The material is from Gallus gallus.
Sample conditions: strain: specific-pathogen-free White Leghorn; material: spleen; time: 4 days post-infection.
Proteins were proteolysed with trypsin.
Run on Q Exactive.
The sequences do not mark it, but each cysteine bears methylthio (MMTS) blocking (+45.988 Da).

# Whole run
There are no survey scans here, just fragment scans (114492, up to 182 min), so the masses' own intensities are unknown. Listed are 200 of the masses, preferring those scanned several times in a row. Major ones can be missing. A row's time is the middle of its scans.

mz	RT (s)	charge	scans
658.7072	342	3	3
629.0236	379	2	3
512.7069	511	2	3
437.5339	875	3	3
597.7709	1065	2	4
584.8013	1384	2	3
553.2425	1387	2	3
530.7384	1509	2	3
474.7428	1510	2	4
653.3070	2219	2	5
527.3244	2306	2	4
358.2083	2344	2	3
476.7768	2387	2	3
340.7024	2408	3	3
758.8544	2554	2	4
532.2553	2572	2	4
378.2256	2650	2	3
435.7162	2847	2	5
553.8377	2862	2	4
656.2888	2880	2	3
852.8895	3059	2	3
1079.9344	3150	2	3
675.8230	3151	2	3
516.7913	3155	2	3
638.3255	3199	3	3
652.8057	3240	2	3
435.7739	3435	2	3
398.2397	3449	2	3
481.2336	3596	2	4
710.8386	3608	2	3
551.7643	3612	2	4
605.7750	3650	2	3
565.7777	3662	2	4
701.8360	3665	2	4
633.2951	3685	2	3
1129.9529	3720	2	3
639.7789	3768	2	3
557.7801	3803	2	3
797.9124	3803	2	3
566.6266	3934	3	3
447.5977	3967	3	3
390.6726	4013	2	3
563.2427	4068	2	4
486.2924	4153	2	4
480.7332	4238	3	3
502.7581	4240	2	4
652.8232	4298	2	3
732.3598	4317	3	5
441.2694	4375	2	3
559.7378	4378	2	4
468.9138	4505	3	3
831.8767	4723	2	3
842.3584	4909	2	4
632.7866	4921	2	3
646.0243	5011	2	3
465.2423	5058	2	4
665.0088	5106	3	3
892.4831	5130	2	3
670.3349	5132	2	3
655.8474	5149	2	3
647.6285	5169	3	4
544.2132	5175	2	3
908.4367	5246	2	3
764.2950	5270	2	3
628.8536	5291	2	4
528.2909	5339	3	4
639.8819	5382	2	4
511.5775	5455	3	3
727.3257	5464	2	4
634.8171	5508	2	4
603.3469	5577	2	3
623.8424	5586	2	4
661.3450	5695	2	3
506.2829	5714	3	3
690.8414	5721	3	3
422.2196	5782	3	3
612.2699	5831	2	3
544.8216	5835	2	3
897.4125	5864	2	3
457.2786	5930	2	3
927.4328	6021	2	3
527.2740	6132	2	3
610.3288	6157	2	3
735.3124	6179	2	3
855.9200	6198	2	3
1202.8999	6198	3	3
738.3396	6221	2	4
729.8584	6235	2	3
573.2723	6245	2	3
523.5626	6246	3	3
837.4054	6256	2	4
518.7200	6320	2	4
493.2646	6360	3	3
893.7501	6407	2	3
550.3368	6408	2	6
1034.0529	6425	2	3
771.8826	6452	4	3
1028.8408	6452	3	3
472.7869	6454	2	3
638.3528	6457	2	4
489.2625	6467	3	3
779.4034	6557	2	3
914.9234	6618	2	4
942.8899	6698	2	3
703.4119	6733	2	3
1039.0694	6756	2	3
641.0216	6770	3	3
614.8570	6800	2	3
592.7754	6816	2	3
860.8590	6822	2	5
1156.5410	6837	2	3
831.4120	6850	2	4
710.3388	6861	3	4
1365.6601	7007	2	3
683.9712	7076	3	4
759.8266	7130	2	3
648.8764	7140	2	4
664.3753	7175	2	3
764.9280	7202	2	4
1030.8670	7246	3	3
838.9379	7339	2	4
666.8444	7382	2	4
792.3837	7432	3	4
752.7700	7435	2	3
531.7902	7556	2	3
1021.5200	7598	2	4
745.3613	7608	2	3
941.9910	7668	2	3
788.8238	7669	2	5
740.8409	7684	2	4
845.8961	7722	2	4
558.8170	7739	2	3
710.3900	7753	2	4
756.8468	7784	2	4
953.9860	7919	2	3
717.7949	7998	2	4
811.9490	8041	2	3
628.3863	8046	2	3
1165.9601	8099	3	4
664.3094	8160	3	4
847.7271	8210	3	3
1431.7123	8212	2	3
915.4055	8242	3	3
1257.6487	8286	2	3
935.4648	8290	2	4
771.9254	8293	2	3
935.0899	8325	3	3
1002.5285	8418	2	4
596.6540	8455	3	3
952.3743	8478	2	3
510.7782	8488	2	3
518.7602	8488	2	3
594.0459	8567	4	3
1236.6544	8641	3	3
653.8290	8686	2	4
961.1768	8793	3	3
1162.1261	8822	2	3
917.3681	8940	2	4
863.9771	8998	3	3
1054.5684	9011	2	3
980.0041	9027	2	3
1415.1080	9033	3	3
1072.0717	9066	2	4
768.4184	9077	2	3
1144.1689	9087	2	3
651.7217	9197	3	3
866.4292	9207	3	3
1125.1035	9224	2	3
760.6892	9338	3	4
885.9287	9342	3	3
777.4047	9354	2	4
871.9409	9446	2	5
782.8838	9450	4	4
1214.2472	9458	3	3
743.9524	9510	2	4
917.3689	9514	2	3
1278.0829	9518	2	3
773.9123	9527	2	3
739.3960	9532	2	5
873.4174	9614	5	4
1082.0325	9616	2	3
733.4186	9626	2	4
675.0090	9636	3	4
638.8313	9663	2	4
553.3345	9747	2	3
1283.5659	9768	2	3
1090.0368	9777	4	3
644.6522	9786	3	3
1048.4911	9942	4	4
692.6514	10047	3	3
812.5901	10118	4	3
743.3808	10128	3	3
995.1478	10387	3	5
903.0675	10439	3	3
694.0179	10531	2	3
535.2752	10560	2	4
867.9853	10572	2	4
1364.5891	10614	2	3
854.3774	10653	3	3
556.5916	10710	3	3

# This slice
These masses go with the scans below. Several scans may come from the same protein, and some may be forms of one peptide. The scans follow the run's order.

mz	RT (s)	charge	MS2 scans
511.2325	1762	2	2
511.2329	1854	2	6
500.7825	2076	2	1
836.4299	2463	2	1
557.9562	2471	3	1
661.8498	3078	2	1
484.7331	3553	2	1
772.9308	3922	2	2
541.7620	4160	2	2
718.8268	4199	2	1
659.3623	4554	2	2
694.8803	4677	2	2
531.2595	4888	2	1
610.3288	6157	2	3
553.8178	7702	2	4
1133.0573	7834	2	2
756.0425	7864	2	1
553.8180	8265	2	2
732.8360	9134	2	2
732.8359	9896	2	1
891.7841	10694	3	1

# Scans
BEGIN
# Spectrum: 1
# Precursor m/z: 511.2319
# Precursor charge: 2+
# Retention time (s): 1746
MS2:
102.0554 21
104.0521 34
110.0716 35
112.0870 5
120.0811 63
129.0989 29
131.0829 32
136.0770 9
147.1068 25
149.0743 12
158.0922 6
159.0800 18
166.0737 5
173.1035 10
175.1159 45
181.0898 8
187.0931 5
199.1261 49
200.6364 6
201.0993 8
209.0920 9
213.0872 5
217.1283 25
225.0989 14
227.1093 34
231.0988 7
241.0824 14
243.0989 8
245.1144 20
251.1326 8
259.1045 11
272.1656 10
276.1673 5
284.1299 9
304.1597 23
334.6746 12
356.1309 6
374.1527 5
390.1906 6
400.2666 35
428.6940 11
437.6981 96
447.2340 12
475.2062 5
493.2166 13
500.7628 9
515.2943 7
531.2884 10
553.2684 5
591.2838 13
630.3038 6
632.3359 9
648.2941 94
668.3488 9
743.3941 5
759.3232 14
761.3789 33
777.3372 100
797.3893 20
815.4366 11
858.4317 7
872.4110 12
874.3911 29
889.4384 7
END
Peak assignments: 102.06 (immonium E) | 112.09 (immonium R-NH3) | 120.08 (immonium F) | 158.09 (y1-NH3) | 175.12 (y1) | 304.16 (y2) | 428.69 (y8-H2O(2+)) | 437.70 (y8(2+)) | 648.29 (y6) | 759.32 (y7-H2O) | 777.34 (y7) | 874.39 (y8)
First choice: FPEGSAEER
Conf.: 0.99
Source protein: Protein-glutamine gamma-glutamyltransferase 4 (TGM4, A0A1D5P5P9)

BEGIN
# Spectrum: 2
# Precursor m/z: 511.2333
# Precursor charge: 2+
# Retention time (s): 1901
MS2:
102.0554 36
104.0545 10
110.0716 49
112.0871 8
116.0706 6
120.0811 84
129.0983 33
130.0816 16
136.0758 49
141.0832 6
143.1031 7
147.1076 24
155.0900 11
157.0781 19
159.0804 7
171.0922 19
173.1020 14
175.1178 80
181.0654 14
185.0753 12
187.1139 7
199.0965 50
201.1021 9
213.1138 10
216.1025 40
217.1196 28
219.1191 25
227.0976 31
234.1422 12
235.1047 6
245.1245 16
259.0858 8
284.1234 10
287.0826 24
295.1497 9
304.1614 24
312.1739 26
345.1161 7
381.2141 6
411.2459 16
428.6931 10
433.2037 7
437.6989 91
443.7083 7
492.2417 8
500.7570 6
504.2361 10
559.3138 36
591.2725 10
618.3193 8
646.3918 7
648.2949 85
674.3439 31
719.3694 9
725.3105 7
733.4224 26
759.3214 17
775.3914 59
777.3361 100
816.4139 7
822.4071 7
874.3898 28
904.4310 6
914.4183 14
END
Same precursor as scan 1, but 3 min later. Shared peaks include scan 1's y1, y2, y6, y7, y8 and y8(2+).
Peak assignments: 102.06 (immonium E) | 112.09 (immonium R-NH3) | 120.08 (immonium F) | 175.12 (y1) | 284.12 (internal PEG) | 304.16 (y2) | 428.69 (y8-H2O(2+)) | 433.20 (y3) | 437.70 (y8(2+)) | 504.24 (y4) | 591.27 (y5) | 648.29 (y6) | 759.32 (y7-H2O) | 777.34 (y7) | 874.39 (y8)
First choice: FPEGSAEER
Conf.: 0.99
Source protein: Protein-glutamine gamma-glutamyltransferase 4 (TGM4, A0A1D5P5P9)

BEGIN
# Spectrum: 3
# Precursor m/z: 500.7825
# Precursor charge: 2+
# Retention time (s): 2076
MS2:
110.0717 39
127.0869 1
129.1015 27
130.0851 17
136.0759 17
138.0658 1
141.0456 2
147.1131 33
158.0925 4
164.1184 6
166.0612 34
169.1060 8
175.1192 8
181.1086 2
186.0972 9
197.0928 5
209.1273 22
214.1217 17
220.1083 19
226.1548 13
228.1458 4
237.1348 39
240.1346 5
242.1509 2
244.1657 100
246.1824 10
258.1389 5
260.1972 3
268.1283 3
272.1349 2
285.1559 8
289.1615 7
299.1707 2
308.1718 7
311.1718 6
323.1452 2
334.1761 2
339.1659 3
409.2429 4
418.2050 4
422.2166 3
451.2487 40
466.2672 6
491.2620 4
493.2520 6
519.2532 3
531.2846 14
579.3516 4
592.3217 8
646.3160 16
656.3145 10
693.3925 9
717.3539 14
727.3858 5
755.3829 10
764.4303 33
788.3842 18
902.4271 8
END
Peak assignments: 110.07 (immonium H) | 129.10 (y1-H2O) | 130.09 (y1-NH3) | 136.08 (immonium Y) | 147.11 (y1) | 237.13 (b2) | 246.18 (y2) | 285.16 (internal NLG) | 299.17 (internal ANL) | 308.17 (b3) | 323.15 (internal HAN) | 334.18 (internal LGY) | 409.24 (y3) | 422.22 (b4) | 451.25 (y8(2+)) | 466.27 (y4) | 579.35 (y5) | 592.32 (b6) | 693.39 (y6) | 727.39 (a7) | 755.38 (b7) | 764.43 (y7)
First choice: VHANLGYVK
Conf.: 0.99
Source protein: Protein-glutamine gamma-glutamyltransferase 4 (TGM4, A0A1D5P5P9)

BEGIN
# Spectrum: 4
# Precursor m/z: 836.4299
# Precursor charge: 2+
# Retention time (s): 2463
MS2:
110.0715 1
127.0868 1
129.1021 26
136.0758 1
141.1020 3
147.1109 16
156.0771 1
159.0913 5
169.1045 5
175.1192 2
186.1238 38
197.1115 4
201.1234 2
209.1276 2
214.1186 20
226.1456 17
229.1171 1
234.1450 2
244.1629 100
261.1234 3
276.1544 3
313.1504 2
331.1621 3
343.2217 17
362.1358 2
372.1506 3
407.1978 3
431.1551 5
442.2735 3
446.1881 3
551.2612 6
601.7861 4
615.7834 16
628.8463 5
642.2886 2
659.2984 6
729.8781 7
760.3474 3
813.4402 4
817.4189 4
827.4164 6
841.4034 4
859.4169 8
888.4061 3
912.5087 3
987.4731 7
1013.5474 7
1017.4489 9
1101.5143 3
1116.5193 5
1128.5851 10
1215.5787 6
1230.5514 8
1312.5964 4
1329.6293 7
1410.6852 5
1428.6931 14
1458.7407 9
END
Peak assignments: 129.10 (y1-H2O) | 147.11 (y1) | 186.12 (a2) | 201.12 (internal TV) | 214.12 (b2) | 229.12 (internal EV) | 244.16 (y2) | 313.15 (internal SDK-H2O) | 331.16 (internal SDK) | 372.15 (internal QNE) | 446.19 (internal SDKD) | 551.26 (b10(2+)) | 615.78 (b11(2+)) | 628.85 (y11(2+)) | 659.30 (b6) | 729.88 (y13(2+)) | 760.35 (b7) | 813.44 (y7) | 827.42 (precursor-H2O(2+)) | 841.40 (b8-H2O) | 859.42 (b8) | 912.51 (y8) | 987.47 (b9) | 1013.55 (y9) | 1101.51 (b10) | 1128.59 (y10) | 1230.55 (b11) | 1312.60 (b12-NH3) | 1329.63 (b12) | 1410.69 (b13-H2O) | 1428.69 (b13) | 1458.74 (y13)
First choice: NVSDKDTVQNEVVPK
Conf.: 0.99
Source protein: Protein-glutamine gamma-glutamyltransferase 4 (TGM4, A0A1D5P5P9)

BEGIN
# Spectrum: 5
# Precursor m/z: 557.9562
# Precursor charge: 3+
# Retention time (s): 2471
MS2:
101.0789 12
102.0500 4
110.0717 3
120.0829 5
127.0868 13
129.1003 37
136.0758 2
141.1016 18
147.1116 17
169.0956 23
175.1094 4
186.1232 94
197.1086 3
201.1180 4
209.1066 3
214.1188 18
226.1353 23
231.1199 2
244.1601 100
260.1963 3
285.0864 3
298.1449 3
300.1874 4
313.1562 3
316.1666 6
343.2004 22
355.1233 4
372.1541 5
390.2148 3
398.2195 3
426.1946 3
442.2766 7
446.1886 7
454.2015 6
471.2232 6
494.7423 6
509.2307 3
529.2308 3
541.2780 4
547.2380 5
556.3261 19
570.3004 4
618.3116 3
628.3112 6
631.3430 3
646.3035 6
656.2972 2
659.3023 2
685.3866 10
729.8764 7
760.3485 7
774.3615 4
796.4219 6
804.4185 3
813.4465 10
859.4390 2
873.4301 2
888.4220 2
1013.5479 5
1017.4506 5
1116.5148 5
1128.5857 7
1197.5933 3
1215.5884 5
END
The same neutral mass as scan 4, in a different charge state and at about the same time. The peaks in common include that scan's b2, b6, b7, y1, y7, y9, y10 and y13(2+).
Peak assignments: 147.11 (y1) | 186.12 (a2) | 214.12 (b2) | 343.20 (y6(2+)) | 372.15 (internal QNE) | 398.22 (y7-H2O(2+)) | 446.19 (internal SDKD) | 471.22 (internal VQNE) | 659.30 (b6) | 685.39 (y6) | 729.88 (y13(2+)) | 760.35 (b7) | 796.42 (y7-NH3) | 813.45 (y7) | 1013.55 (y9) | 1128.59 (y10)
First choice: NVSDKDTVQNEVVPK
Conf.: 0.99
Source protein: Protein-glutamine gamma-glutamyltransferase 4 (TGM4, A0A1D5P5P9)

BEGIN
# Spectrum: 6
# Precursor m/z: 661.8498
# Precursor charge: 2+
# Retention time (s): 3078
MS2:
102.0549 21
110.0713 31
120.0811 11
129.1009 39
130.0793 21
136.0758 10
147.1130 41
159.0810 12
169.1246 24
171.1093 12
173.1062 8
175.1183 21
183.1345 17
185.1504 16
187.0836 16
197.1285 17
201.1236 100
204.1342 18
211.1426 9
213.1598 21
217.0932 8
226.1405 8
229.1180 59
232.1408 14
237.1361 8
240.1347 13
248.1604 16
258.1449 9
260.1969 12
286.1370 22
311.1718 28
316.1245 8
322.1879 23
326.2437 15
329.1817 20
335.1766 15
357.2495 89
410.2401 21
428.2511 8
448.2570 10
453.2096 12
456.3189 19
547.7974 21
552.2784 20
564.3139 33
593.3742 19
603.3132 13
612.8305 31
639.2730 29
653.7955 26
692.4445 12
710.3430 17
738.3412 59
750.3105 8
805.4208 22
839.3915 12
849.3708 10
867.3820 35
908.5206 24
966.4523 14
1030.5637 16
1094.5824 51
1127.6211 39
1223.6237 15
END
Peak assignments: 102.05 (immonium E) | 110.07 (immonium H) | 129.10 (y1-H2O) | 147.11 (y1) | 197.13 (internal VP) | 201.12 (a2) | 211.14 (internal PL) | 229.12 (b2) | 237.14 (internal VH) | 258.14 (a3) | 260.20 (y2) | 286.14 (b3) | 357.25 (y3) | 453.21 (internal SEVH) | 456.32 (y4) | 547.80 (y10(2+)) | 593.37 (y5) | 603.31 (y11-H2O(2+)) | 692.44 (y6) | 839.39 (a8) | 849.37 (b8-H2O) | 867.38 (b8) | 908.52 (y8) | 966.45 (b9) | 1094.58 (y10) | 1223.62 (y11)
First choice: VEGQ[+0.9840]SEVHVPLK
Conf.: 0.99
Source protein: Protein-glutamine gamma-glutamyltransferase 4 (TGM4, A0A1D5P5P9)

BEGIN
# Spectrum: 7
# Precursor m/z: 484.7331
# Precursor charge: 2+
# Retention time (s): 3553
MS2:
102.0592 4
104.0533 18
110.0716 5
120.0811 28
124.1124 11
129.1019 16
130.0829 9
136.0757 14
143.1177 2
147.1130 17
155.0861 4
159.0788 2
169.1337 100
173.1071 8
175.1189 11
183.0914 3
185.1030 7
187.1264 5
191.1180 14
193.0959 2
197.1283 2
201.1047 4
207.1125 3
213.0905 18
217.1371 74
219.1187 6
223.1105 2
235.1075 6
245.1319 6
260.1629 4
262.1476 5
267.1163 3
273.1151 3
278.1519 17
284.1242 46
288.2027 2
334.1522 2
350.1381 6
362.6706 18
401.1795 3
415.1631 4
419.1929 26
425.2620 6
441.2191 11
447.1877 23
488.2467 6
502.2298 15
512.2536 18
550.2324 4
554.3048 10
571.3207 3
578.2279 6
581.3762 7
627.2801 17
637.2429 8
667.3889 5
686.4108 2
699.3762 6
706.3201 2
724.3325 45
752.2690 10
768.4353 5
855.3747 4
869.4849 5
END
Peak assignments: 104.05 (immonium M) | 129.10 (y1-H2O) | 136.08 (immonium Y) | 147.11 (y1) | 217.14 (a2) | 245.13 (b2) | 278.15 (y2) | 284.12 (internal PDA) | 362.67 (y6(2+)) | 415.16 (internal MPDA) | 441.22 (y3) | 447.19 (internal PDAY) | 512.25 (y4) | 578.23 (internal PDAYM) | 627.28 (y5) | 706.32 (y6-H2O) | 724.33 (y6) | 855.37 (y7)
First choice: IMPDAYMK
Conf.: 0.99
Source protein: Protein-glutamine gamma-glutamyltransferase 4 (TGM4, A0A1D5P5P9)

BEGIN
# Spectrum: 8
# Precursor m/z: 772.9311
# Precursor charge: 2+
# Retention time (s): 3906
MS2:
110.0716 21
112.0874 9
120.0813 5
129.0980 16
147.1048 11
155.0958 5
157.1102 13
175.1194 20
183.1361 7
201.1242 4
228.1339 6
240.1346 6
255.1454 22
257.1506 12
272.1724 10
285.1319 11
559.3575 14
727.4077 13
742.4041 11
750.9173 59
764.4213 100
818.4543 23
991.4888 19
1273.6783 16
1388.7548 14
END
Peak assignments: 112.09 (immonium R-NH3) | 157.11 (y1-H2O) | 175.12 (y1) | 255.15 (y2-NH3) | 272.17 (y2) | 727.41 (y7) | 764.42 (precursor-NH3(2+)) | 818.45 (b7) | 1388.75 (y13)
First choice: RAVSYLQPSGLTPR
Conf.: 0.90
Source protein: Protein-glutamine gamma-glutamyltransferase 4 (TGM4, A0A1D5P5P9)

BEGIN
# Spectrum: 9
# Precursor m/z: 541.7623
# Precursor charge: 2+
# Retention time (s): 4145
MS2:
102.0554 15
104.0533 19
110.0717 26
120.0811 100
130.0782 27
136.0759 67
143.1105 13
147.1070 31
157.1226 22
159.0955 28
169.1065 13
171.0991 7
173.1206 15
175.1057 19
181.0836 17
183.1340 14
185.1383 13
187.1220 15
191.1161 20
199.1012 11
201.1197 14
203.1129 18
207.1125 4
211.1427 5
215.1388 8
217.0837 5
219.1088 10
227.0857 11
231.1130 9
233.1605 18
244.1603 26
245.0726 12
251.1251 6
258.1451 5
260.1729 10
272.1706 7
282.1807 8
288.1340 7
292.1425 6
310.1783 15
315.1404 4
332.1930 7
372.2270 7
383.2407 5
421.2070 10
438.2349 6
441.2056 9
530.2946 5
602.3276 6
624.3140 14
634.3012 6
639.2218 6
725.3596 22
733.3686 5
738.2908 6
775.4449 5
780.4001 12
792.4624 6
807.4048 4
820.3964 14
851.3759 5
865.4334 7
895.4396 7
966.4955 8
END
Peak assignments: 102.06 (a1) | 136.08 (immonium Y) | 217.08 (a2) | 245.07 (b2) | 310.18 (y2) | 421.21 (y3-NH3) | 438.23 (y3) | 441.21 (b4-H2O) | 624.31 (y4) | 725.36 (y5)
First choice: EDITWQYK
Conf.: 0.99
Source protein: Protein-glutamine gamma-glutamyltransferase 4 (TGM4, A0A1D5P5P9)

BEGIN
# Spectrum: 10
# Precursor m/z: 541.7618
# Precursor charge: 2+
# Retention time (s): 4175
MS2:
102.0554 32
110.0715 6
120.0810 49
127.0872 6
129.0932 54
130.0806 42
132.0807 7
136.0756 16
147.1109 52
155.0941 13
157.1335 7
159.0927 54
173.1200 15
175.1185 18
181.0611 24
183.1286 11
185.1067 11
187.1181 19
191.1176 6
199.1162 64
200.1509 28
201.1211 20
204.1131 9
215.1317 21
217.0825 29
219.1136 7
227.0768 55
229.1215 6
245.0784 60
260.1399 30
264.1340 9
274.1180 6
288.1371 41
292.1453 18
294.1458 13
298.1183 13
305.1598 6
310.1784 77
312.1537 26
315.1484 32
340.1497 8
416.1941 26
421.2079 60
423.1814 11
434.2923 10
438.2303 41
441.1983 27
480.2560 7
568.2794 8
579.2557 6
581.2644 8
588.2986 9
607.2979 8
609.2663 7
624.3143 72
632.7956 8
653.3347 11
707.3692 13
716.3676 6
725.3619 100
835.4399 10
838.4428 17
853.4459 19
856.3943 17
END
Same precursor as scan 9. Shared peaks include scan 9's b2, y2, y3, y4 and y5.
Peak assignments: 102.06 (a1) | 136.08 (immonium Y) | 147.11 (y1) | 159.09 (immonium W) | 217.08 (a2) | 245.08 (b2) | 260.14 (internal TW-CO) | 288.14 (internal TW) | 310.18 (y2) | 340.15 (b3-H2O) | 416.19 (internal TWQ) | 421.21 (y3-NH3) | 438.23 (y3) | 441.20 (b4-H2O) | 579.26 (internal TWQY) | 607.30 (y4-NH3) | 624.31 (y4) | 725.36 (y5) | 838.44 (y6)
First choice: EDITWQYK
Conf.: 0.99
Source protein: Protein-glutamine gamma-glutamyltransferase 4 (TGM4, A0A1D5P5P9)

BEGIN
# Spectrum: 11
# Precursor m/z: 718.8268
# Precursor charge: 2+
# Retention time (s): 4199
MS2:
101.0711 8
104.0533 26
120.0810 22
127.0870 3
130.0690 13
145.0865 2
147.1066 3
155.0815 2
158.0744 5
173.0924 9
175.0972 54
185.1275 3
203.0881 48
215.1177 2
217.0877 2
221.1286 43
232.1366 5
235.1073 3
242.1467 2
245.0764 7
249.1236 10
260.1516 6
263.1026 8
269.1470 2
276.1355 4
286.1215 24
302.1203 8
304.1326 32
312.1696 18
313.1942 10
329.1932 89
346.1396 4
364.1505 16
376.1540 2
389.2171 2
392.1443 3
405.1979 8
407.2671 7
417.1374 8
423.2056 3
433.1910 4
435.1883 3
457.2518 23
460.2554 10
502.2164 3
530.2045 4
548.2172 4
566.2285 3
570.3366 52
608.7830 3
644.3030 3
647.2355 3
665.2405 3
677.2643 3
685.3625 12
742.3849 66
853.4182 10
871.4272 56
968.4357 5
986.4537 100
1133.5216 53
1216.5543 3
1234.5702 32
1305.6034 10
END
Peak assignments: 101.07 (immonium Q) | 104.05 (immonium M) | 120.08 (immonium F) | 127.09 (internal PG-CO) | 155.08 (internal PG) | 173.09 (internal AT) | 221.13 (internal TF-CO) | 235.11 (internal FD-CO) | 245.08 (internal DE) | 249.12 (internal TF) | 263.10 (internal FD) | 276.14 (a3) | 286.12 (b3-H2O) | 304.13 (b3) | 312.17 (y3-NH3) | 329.19 (y3) | 346.14 (internal TFD-H2O) | 364.15 (internal TFD) | 392.14 (internal FDE) | 433.19 (b4-H2O) | 435.19 (internal ATFD) | 457.25 (y4) | 548.22 (b5-H2O) | 566.23 (b5) | 570.34 (y5) | 608.78 (y11-H2O(2+)) | 644.30 (y12-H2O(2+)) | 677.26 (b6-H2O) | 685.36 (y6) | 742.38 (y7) | 853.42 (y8-H2O) | 871.43 (y8) | 968.44 (y9-H2O) | 986.45 (y9) | 1133.52 (y10) | 1216.55 (y11-H2O) | 1234.57 (y11) | 1305.60 (y12)
First choice: MATFDEGDIQPGR
Conf.: 0.99
Source protein: Protein-glutamine gamma-glutamyltransferase 4 (TGM4, A0A1D5P5P9)

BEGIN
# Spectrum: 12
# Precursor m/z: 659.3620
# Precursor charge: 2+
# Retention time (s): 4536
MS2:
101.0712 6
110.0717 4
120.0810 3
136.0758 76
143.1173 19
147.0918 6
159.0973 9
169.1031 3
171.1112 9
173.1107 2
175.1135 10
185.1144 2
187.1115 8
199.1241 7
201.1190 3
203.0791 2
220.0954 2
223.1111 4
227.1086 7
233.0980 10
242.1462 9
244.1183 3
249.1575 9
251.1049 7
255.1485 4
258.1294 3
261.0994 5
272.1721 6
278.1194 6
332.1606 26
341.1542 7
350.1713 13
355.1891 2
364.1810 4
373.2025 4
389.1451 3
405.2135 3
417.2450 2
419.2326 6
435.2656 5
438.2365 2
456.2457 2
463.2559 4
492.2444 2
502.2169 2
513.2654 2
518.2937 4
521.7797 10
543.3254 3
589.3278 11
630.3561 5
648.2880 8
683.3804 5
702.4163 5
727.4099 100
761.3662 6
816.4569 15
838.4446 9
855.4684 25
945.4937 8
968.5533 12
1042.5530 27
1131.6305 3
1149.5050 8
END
Peak assignments: 101.07 (immonium Q) | 136.08 (immonium Y) | 143.12 (internal GL-CO) | 171.11 (internal GL) | 251.10 (internal SY) | 255.15 (y2-NH3) | 272.17 (y2) | 332.16 (b3-H2O) | 350.17 (b3) | 405.21 (internal YLQ) | 419.23 (y8-H2O(2+)) | 456.25 (internal PSGLT) | 463.26 (b4) | 492.24 (internal SYLQ) | 543.33 (y5) | 630.36 (y6) | 727.41 (y7) | 838.44 (y8-NH3) | 855.47 (y8) | 968.55 (y9)
First choice: VSYLQPSGLTPR
Conf.: 0.99
Source protein: Protein-glutamine gamma-glutamyltransferase 4 (TGM4, A0A1D5P5P9)

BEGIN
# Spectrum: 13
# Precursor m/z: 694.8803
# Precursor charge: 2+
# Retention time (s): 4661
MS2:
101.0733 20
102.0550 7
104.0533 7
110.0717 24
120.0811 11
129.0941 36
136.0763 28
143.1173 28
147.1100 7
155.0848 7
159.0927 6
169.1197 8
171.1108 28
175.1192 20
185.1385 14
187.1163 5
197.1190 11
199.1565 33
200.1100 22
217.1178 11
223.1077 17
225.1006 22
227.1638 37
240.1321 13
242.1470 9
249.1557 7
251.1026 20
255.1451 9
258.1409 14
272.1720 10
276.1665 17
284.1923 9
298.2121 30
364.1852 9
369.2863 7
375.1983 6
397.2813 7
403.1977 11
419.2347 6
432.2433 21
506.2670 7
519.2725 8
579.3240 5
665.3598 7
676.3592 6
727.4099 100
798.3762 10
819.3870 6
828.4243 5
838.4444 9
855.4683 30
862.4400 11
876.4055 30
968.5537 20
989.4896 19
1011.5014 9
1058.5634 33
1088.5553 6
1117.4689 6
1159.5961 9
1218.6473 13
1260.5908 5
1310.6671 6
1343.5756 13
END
Compared with scan 12, the neutral mass is about 71.04 Da heavier. The peaks in common include scan 12's y2, y7, y8 and y9.
Peak assignments: 136.08 (immonium Y) | 143.12 (a2) | 171.11 (b2) | 175.12 (y1) | 240.13 (b3-H2O) | 255.15 (y2-NH3) | 272.17 (y2) | 364.19 (internal SYL) | 403.20 (b4-H2O) | 419.23 (y8-H2O(2+)) | 727.41 (y7) | 828.42 (b8-H2O) | 838.44 (y8-NH3) | 855.47 (y8) | 968.55 (y9) | 1218.65 (y11)
First choice: AVSYLQPSGLTPR
Conf.: 0.99
Source protein: Protein-glutamine gamma-glutamyltransferase 4 (TGM4, A0A1D5P5P9)

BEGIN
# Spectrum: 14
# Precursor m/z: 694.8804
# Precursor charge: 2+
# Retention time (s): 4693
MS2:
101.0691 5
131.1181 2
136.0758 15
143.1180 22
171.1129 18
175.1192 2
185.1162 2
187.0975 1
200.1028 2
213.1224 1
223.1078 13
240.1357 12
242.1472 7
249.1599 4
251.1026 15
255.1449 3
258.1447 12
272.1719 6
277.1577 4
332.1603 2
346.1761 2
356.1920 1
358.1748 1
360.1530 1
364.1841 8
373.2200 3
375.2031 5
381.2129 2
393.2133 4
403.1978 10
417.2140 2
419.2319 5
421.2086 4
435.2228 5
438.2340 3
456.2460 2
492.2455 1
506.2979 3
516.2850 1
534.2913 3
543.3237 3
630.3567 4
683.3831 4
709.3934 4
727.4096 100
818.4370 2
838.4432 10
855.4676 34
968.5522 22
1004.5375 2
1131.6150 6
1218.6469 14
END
The same precursor as scan 13. The peaks in common include that scan's b2, y1, y2, y7, y8, y9 and y11.
Peak assignments: 136.08 (immonium Y) | 143.12 (a2) | 171.11 (b2) | 175.12 (y1) | 223.11 (internal SY-CO) | 240.14 (b3-H2O) | 251.10 (internal SY) | 255.14 (y2-NH3) | 258.14 (b3) | 272.17 (y2) | 346.18 (internal SYL-H2O) | 356.19 (y3-NH3) | 364.18 (internal SYL) | 373.22 (y3) | 393.21 (a4) | 403.20 (b4-H2O) | 419.23 (y8-H2O(2+)) | 421.21 (b4) | 456.25 (internal PSGLT) | 492.25 (internal SYLQ) | 506.30 (a5) | 516.29 (b5-H2O) | 534.29 (b5) | 543.32 (y5) | 630.36 (y6) | 709.39 (y7-H2O) | 727.41 (y7) | 838.44 (y8-NH3) | 855.47 (y8) | 968.55 (y9) | 1131.62 (y10) | 1218.65 (y11)
First choice: AVSYLQPSGLTPR
Conf.: 0.99
Source protein: Protein-glutamine gamma-glutamyltransferase 4 (TGM4, A0A1D5P5P9)

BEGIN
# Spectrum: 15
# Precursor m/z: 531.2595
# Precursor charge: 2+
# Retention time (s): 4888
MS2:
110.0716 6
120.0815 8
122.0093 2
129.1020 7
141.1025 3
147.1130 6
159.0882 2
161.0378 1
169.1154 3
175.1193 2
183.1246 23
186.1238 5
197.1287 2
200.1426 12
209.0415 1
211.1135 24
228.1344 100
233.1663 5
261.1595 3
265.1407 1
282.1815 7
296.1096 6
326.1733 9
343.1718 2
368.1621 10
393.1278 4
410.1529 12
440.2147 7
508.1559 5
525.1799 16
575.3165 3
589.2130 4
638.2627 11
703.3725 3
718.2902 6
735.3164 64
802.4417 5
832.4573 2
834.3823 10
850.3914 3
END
Peak assignments: 129.10 (y1-H2O) | 147.11 (y1) | 197.13 (internal VP) | 200.14 (a2) | 228.13 (b2) | 296.11 (y2) | 326.17 (internal PLD) | 368.16 (y6(2+)) | 393.13 (y3-NH3) | 410.15 (y3) | 440.21 (internal PLDN) | 508.16 (y4-NH3) | 525.18 (y4) | 589.21 (internal PLDNC) | 638.26 (y5) | 718.29 (y6-NH3) | 735.32 (y6) | 834.38 (y7)
First choice: LNVPLDNCK
Conf.: 0.99
Source protein: Protein-glutamine gamma-glutamyltransferase 4 (TGM4, A0A1D5P5P9)

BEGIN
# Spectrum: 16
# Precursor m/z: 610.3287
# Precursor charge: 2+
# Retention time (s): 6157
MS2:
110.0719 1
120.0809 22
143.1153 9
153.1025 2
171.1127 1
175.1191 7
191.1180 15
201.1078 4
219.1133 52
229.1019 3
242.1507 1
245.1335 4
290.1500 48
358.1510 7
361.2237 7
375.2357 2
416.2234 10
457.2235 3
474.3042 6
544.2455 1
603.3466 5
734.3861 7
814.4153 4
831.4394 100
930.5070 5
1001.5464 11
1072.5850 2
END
Peak assignments: 120.08 (immonium F) | 171.11 (internal AV) | 175.12 (y1) | 191.12 (a2) | 201.11 (internal PM-CO) | 219.11 (b2) | 229.10 (internal PM) | 242.15 (internal AAV) | 290.15 (b3) | 375.24 (y3) | 416.22 (y7(2+)) | 474.30 (y4) | 544.25 (internal PMEVS) | 603.35 (y5) | 734.39 (y6) | 814.42 (y7-NH3) | 831.44 (y7) | 930.51 (y8) | 1001.55 (y9) | 1072.59 (y10)
First choice: FAAVPMEVSLR
Conf.: 0.99
Source protein: Protein-glutamine gamma-glutamyltransferase 4 (TGM4, A0A1D5P5P9)

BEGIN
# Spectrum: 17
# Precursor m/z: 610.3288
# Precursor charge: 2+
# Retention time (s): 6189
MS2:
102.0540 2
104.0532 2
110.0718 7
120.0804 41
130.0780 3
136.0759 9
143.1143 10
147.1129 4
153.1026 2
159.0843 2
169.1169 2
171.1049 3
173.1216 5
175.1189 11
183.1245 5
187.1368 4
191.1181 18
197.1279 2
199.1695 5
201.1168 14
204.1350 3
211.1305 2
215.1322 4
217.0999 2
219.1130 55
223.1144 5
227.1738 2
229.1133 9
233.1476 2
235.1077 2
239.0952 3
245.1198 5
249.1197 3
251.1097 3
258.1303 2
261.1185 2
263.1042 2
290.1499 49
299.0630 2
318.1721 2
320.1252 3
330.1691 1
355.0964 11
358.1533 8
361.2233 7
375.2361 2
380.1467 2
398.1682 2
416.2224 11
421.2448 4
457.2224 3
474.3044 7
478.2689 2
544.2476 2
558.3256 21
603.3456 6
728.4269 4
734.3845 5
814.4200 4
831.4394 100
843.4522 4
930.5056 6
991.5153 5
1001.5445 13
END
Same precursor as scan 16. Recurring here: that scan's y3, y4, y5, y6, y7, y7(2+), y8 and y9.
Peak assignments: 102.05 (immonium E) | 104.05 (immonium M) | 120.08 (immonium F) | 175.12 (y1) | 191.12 (a2) | 197.13 (internal VP) | 219.11 (b2) | 290.15 (b3) | 375.24 (y3) | 416.22 (y7(2+)) | 474.30 (y4) | 544.25 (internal PMEVS) | 603.35 (y5) | 734.38 (y6) | 814.42 (y7-NH3) | 831.44 (y7) | 930.51 (y8) | 1001.54 (y9)
First choice: FAAVPMEVSLR
Conf.: 0.99
Source protein: Protein-glutamine gamma-glutamyltransferase 4 (TGM4, A0A1D5P5P9)

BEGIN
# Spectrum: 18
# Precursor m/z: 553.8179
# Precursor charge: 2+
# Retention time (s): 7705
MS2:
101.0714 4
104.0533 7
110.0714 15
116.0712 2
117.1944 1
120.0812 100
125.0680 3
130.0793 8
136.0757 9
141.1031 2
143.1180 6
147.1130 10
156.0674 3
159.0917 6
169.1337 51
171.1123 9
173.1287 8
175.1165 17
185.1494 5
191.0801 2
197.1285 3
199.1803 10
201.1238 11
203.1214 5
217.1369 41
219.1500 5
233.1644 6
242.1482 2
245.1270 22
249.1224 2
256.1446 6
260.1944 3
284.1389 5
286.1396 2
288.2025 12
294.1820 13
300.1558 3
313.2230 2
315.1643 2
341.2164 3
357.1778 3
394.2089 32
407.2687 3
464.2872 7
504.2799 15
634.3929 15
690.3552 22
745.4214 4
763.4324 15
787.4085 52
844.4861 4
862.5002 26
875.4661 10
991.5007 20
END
Peak assignments: 104.05 (immonium M) | 120.08 (immonium F) | 143.12 (internal GL-CO) | 147.11 (y1) | 171.11 (internal GL) | 217.14 (a2) | 245.13 (b2) | 286.14 (internal VEG) | 294.18 (y2) | 300.16 (internal EGL) | 341.22 (internal GLGI) | 357.18 (internal EGLG) | 407.27 (y3) | 464.29 (y4) | 634.39 (y6) | 745.42 (y7-H2O) | 763.43 (y7) | 844.49 (y8-H2O) | 862.50 (y8)
First choice: LMVEGLGIFK
Conf.: 0.99
Source protein: Protein-glutamine gamma-glutamyltransferase 4 (TGM4, A0A1D5P5P9)

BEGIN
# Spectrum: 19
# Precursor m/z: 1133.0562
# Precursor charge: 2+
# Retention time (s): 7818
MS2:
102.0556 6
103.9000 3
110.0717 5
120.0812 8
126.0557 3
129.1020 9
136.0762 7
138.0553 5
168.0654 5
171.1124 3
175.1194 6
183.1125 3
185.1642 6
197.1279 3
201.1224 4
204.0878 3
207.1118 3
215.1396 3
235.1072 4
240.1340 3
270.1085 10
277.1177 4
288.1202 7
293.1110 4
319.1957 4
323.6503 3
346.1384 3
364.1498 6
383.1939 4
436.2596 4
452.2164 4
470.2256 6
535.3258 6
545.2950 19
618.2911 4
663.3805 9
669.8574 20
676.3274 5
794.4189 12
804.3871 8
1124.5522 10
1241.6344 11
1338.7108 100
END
Peak assignments: 102.06 (a1) | 120.08 (immonium F) | 129.10 (y1-H2O) | 136.08 (immonium Y) | 201.12 (y2-NH3) | 207.11 (internal SF-CO) | 235.11 (internal SF) | 270.11 (b3-H2O) | 277.12 (internal FE) | 288.12 (b3) | 293.11 (internal EY) | 319.20 (y3) | 346.14 (internal SFE-H2O) | 364.15 (internal SFE) | 383.19 (b4-H2O) | 470.23 (b5-H2O) | 535.33 (internal PPIQV) | 545.30 (y5) | 663.38 (internal PPIQVQ) | 669.86 (y12(2+)) | 676.33 (y6) | 804.39 (y7) | 1124.55 (precursor-NH3(2+)) | 1241.63 (y11) | 1338.71 (y12)
First choice: EASLSFEYPPIQVQMPETAK
Conf.: 0.90
Source protein: Protein-glutamine gamma-glutamyltransferase 4 (TGM4, A0A1D5P5P9)

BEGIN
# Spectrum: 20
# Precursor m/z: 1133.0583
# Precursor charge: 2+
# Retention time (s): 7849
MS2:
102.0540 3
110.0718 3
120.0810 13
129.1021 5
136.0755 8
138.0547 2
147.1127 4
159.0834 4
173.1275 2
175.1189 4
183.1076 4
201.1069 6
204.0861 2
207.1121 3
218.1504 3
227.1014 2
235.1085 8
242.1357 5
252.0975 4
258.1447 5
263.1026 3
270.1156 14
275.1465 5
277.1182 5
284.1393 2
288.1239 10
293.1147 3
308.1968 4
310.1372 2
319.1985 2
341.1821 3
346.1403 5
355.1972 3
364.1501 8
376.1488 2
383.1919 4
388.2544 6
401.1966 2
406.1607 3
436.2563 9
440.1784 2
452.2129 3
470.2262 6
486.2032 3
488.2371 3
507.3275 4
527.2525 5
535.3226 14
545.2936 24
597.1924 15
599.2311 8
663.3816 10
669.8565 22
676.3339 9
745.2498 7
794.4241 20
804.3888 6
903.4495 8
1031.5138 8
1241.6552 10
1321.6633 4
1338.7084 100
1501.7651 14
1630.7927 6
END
The same precursor as scan 19. The peaks in common include scan 19's b3, y3, y5, y6, y7, y11, y12 and y12(2+).
Peak assignments: 102.05 (a1) | 120.08 (immonium F) | 129.10 (y1-H2O) | 136.08 (immonium Y) | 147.11 (y1) | 207.11 (internal SF-CO) | 218.15 (y2) | 227.10 (internal PE) | 235.11 (internal SF) | 277.12 (internal FE) | 288.12 (b3) | 293.11 (internal EY) | 308.20 (internal PPI) | 319.20 (y3) | 346.14 (internal SFE-H2O) | 364.15 (internal SFE) | 383.19 (b4-H2O) | 401.20 (b4) | 436.26 (internal PPIQ) | 440.18 (internal FEY) | 470.23 (b5-H2O) | 486.20 (internal QMPE) | 488.24 (b5) | 535.32 (internal PPIQV) | 545.29 (y5) | 663.38 (internal PPIQVQ) | 669.86 (y12(2+)) | 676.33 (y6) | 804.39 (y7) | 903.45 (y8) | 1031.51 (y9) | 1241.66 (y11) | 1321.66 (y12-NH3) | 1338.71 (y12) | 1501.77 (y13) | 1630.79 (y14)
First choice: EASLSFEYPPIQVQMPETAK
Conf.: 0.99
Source protein: Protein-glutamine gamma-glutamyltransferase 4 (TGM4, A0A1D5P5P9)

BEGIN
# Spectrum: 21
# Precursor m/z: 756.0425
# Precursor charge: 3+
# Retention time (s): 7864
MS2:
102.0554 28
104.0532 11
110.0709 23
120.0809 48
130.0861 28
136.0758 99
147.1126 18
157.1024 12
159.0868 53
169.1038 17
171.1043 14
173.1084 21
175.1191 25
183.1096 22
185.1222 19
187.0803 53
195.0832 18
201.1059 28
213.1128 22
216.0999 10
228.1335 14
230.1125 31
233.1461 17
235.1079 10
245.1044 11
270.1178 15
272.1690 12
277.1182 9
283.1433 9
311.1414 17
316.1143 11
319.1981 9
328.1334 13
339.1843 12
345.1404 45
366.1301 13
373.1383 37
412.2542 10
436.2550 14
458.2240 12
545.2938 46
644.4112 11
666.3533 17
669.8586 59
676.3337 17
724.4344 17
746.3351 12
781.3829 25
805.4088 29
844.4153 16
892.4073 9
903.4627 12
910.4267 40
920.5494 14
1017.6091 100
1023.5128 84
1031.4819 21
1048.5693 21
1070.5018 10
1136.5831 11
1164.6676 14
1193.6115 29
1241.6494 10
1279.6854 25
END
Peak assignments: 102.06 (a1) | 104.05 (immonium M) | 120.08 (immonium F) | 130.09 (y1-NH3) | 136.08 (immonium Y) | 147.11 (y1) | 319.20 (y3) | 436.26 (internal PPIQ) | 545.29 (y5) | 669.86 (y12(2+)) | 676.33 (y6) | 746.34 (b7-H2O) | 903.46 (y8) | 1241.65 (y11)
First choice: EASLSFEYPPIQVQMPETAK isolated at M+1
Conf.: 0.90
Source protein: Protein-glutamine gamma-glutamyltransferase 4 (TGM4, A0A1D5P5P9)

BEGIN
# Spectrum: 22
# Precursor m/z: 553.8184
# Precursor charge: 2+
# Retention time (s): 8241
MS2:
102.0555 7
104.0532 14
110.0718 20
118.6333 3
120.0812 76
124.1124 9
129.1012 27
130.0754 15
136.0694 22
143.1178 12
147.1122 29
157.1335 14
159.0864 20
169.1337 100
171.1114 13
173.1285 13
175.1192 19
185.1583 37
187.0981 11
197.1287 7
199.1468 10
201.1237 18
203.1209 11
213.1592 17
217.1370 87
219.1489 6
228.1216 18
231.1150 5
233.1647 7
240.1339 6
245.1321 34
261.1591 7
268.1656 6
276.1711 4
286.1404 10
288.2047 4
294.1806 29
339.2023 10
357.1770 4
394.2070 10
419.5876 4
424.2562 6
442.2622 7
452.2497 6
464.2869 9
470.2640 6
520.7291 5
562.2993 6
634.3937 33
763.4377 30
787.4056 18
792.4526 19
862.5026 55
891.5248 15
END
Same precursor as scan 18, but 9 min later. The peaks in common include scan 18's b2, y1, y2, y4, y6, y7 and y8.
Peak assignments: 102.06 (immonium E) | 104.05 (immonium M) | 120.08 (immonium F) | 129.10 (y1-H2O) | 143.12 (internal GL-CO) | 147.11 (y1) | 171.11 (internal GL) | 203.12 (internal MV-CO) | 217.14 (a2) | 231.12 (internal MV) | 233.16 (internal IF-CO) | 245.13 (b2) | 261.16 (internal IF) | 276.17 (y2-H2O) | 286.14 (internal VEG) | 294.18 (y2) | 357.18 (internal EGLG) | 464.29 (y4) | 634.39 (y6) | 763.44 (y7) | 862.50 (y8)
First choice: LMVEGLGIFK
Conf.: 0.99
Source protein: Protein-glutamine gamma-glutamyltransferase 4 (TGM4, A0A1D5P5P9)

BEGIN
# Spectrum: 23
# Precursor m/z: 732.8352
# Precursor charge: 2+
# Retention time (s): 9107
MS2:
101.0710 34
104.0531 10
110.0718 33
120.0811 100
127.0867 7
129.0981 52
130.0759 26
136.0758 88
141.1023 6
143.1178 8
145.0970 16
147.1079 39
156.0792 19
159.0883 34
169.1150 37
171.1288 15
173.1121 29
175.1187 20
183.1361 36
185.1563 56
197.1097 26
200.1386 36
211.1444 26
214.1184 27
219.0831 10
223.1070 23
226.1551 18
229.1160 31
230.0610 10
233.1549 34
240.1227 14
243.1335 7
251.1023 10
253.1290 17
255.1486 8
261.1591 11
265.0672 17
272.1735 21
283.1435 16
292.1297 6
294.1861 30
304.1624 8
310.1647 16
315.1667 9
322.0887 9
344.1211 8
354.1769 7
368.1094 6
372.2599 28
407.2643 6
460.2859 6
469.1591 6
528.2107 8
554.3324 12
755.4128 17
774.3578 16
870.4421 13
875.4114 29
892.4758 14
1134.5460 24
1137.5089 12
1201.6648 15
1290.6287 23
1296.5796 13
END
Peak assignments: 120.08 (immonium F) | 214.12 (b2) | 407.26 (y3) | 554.33 (y4) | 875.41 (y7) | 1137.51 (y9)
First choice: VNNDFTCAFIFK
Conf.: 0.99
Source protein: Protein-glutamine gamma-glutamyltransferase 4 (TGM4, A0A1D5P5P9)

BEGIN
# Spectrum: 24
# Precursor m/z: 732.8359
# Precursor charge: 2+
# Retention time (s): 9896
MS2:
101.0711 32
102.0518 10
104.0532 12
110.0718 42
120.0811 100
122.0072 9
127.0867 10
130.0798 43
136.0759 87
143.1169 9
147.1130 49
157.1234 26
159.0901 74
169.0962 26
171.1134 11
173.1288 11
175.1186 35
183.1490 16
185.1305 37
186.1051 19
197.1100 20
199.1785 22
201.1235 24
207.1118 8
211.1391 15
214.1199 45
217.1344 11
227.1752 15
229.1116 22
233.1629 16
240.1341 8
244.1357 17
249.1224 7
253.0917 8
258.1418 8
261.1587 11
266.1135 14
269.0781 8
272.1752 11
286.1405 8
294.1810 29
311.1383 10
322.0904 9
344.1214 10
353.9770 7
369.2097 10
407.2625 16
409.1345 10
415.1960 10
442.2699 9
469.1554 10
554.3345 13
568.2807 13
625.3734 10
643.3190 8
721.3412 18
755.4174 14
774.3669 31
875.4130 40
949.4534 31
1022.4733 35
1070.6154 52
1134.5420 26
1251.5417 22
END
Same precursor as scan 23, but 13 min later. Shared peaks include scan 23's b2, y3, y4 and y7.
Peak assignments: 120.08 (immonium F) | 147.11 (y1) | 214.12 (b2) | 294.18 (y2) | 311.14 (b3-NH3) | 322.09 (internal TCA) | 344.12 (internal NND) | 407.26 (y3) | 469.16 (internal FTCA) | 554.33 (y4) | 625.37 (y5) | 774.37 (y6) | 875.41 (y7) | 1022.47 (y8) | 1251.54 (y10)
First choice: VNNDFTCAFIFK
Conf.: 0.99
Source protein: Protein-glutamine gamma-glutamyltransferase 4 (TGM4, A0A1D5P5P9)

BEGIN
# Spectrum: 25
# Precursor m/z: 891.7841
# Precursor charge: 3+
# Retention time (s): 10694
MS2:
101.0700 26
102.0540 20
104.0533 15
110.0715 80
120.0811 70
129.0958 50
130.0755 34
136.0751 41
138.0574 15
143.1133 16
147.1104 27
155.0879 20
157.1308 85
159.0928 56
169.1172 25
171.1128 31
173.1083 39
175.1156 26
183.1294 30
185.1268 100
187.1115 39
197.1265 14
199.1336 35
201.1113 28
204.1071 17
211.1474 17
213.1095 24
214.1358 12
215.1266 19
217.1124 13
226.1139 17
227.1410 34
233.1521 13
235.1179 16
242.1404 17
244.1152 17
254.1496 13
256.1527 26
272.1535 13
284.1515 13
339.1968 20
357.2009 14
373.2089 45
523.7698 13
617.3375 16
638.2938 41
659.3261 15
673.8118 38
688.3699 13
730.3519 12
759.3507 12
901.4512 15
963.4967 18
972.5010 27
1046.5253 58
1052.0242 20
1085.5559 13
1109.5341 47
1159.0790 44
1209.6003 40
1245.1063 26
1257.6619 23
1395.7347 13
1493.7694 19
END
Peak assignments: 101.07 (immonium Q) | 102.05 (immonium E) | 110.07 (immonium H) | 147.11 (y1) | 157.13 (a2) | 185.13 (b2) | 187.11 (y3(2+)) | 339.20 (b4-H2O) | 373.21 (y3) | 659.33 (y6) | 759.35 (b14(2+)) | 901.45 (y8) | 972.50 (y9) | 1052.02 (y19(2+)) | 1109.53 (y20(2+)) | 1159.08 (y21(2+)) | 1209.60 (y22(2+)) | 1245.11 (y23(2+)) | 1257.66 (y12) | 1493.77 (y14)
First choice: ALATVDDEEHVHVTAIAEIQGTPEK
Conf.: 0.99
Source protein: Protein-glutamine gamma-glutamyltransferase 4 (TGM4, A0A1D5P5P9)

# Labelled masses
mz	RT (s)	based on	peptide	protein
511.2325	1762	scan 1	FPEGSAEER	TGM4
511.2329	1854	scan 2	FPEGSAEER	TGM4
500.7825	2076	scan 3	VHANLGYVK	TGM4
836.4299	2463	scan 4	NVSDKDTVQNEVVPK	TGM4
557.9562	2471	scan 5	NVSDKDTVQNEVVPK	TGM4
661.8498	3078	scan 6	VEGQ[+0.9840]SEVHVPLK	TGM4
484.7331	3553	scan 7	IMPDAYMK	TGM4
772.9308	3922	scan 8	RAVSYLQPSGLTPR	TGM4
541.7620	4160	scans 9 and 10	EDITWQYK	TGM4
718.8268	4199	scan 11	MATFDEGDIQPGR	TGM4
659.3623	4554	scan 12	VSYLQPSGLTPR	TGM4
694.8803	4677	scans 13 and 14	AVSYLQPSGLTPR	TGM4
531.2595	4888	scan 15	LNVPLDNCK	TGM4
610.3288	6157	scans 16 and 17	FAAVPMEVSLR	TGM4
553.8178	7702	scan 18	LMVEGLGIFK	TGM4
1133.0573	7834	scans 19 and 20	EASLSFEYPPIQVQMPETAK	TGM4
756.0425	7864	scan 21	EASLSFEYPPIQVQMPETAK isolated at M+1	TGM4
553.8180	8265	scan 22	LMVEGLGIFK	TGM4
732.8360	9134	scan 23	VNNDFTCAFIFK	TGM4
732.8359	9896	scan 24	VNNDFTCAFIFK	TGM4
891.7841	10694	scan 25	ALATVDDEEHVHVTAIAEIQGTPEK	TGM4

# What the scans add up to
- Scans 1, 2, 3, 4, 5, 6, 7, 8, 9, 10, 11, 12, 13, 14, 15, 16, 17, 18, 19, 20, 21, 22, 23, 24 and 25: 16 peptides of Protein-glutamine gamma-glutamyltransferase 4 (TGM4, A0A1D5P5P9). These scans cover residues 431-447, 452-465, 468-493, 543-551, 556-600, 604-635 and 638-669 of its 709 residues.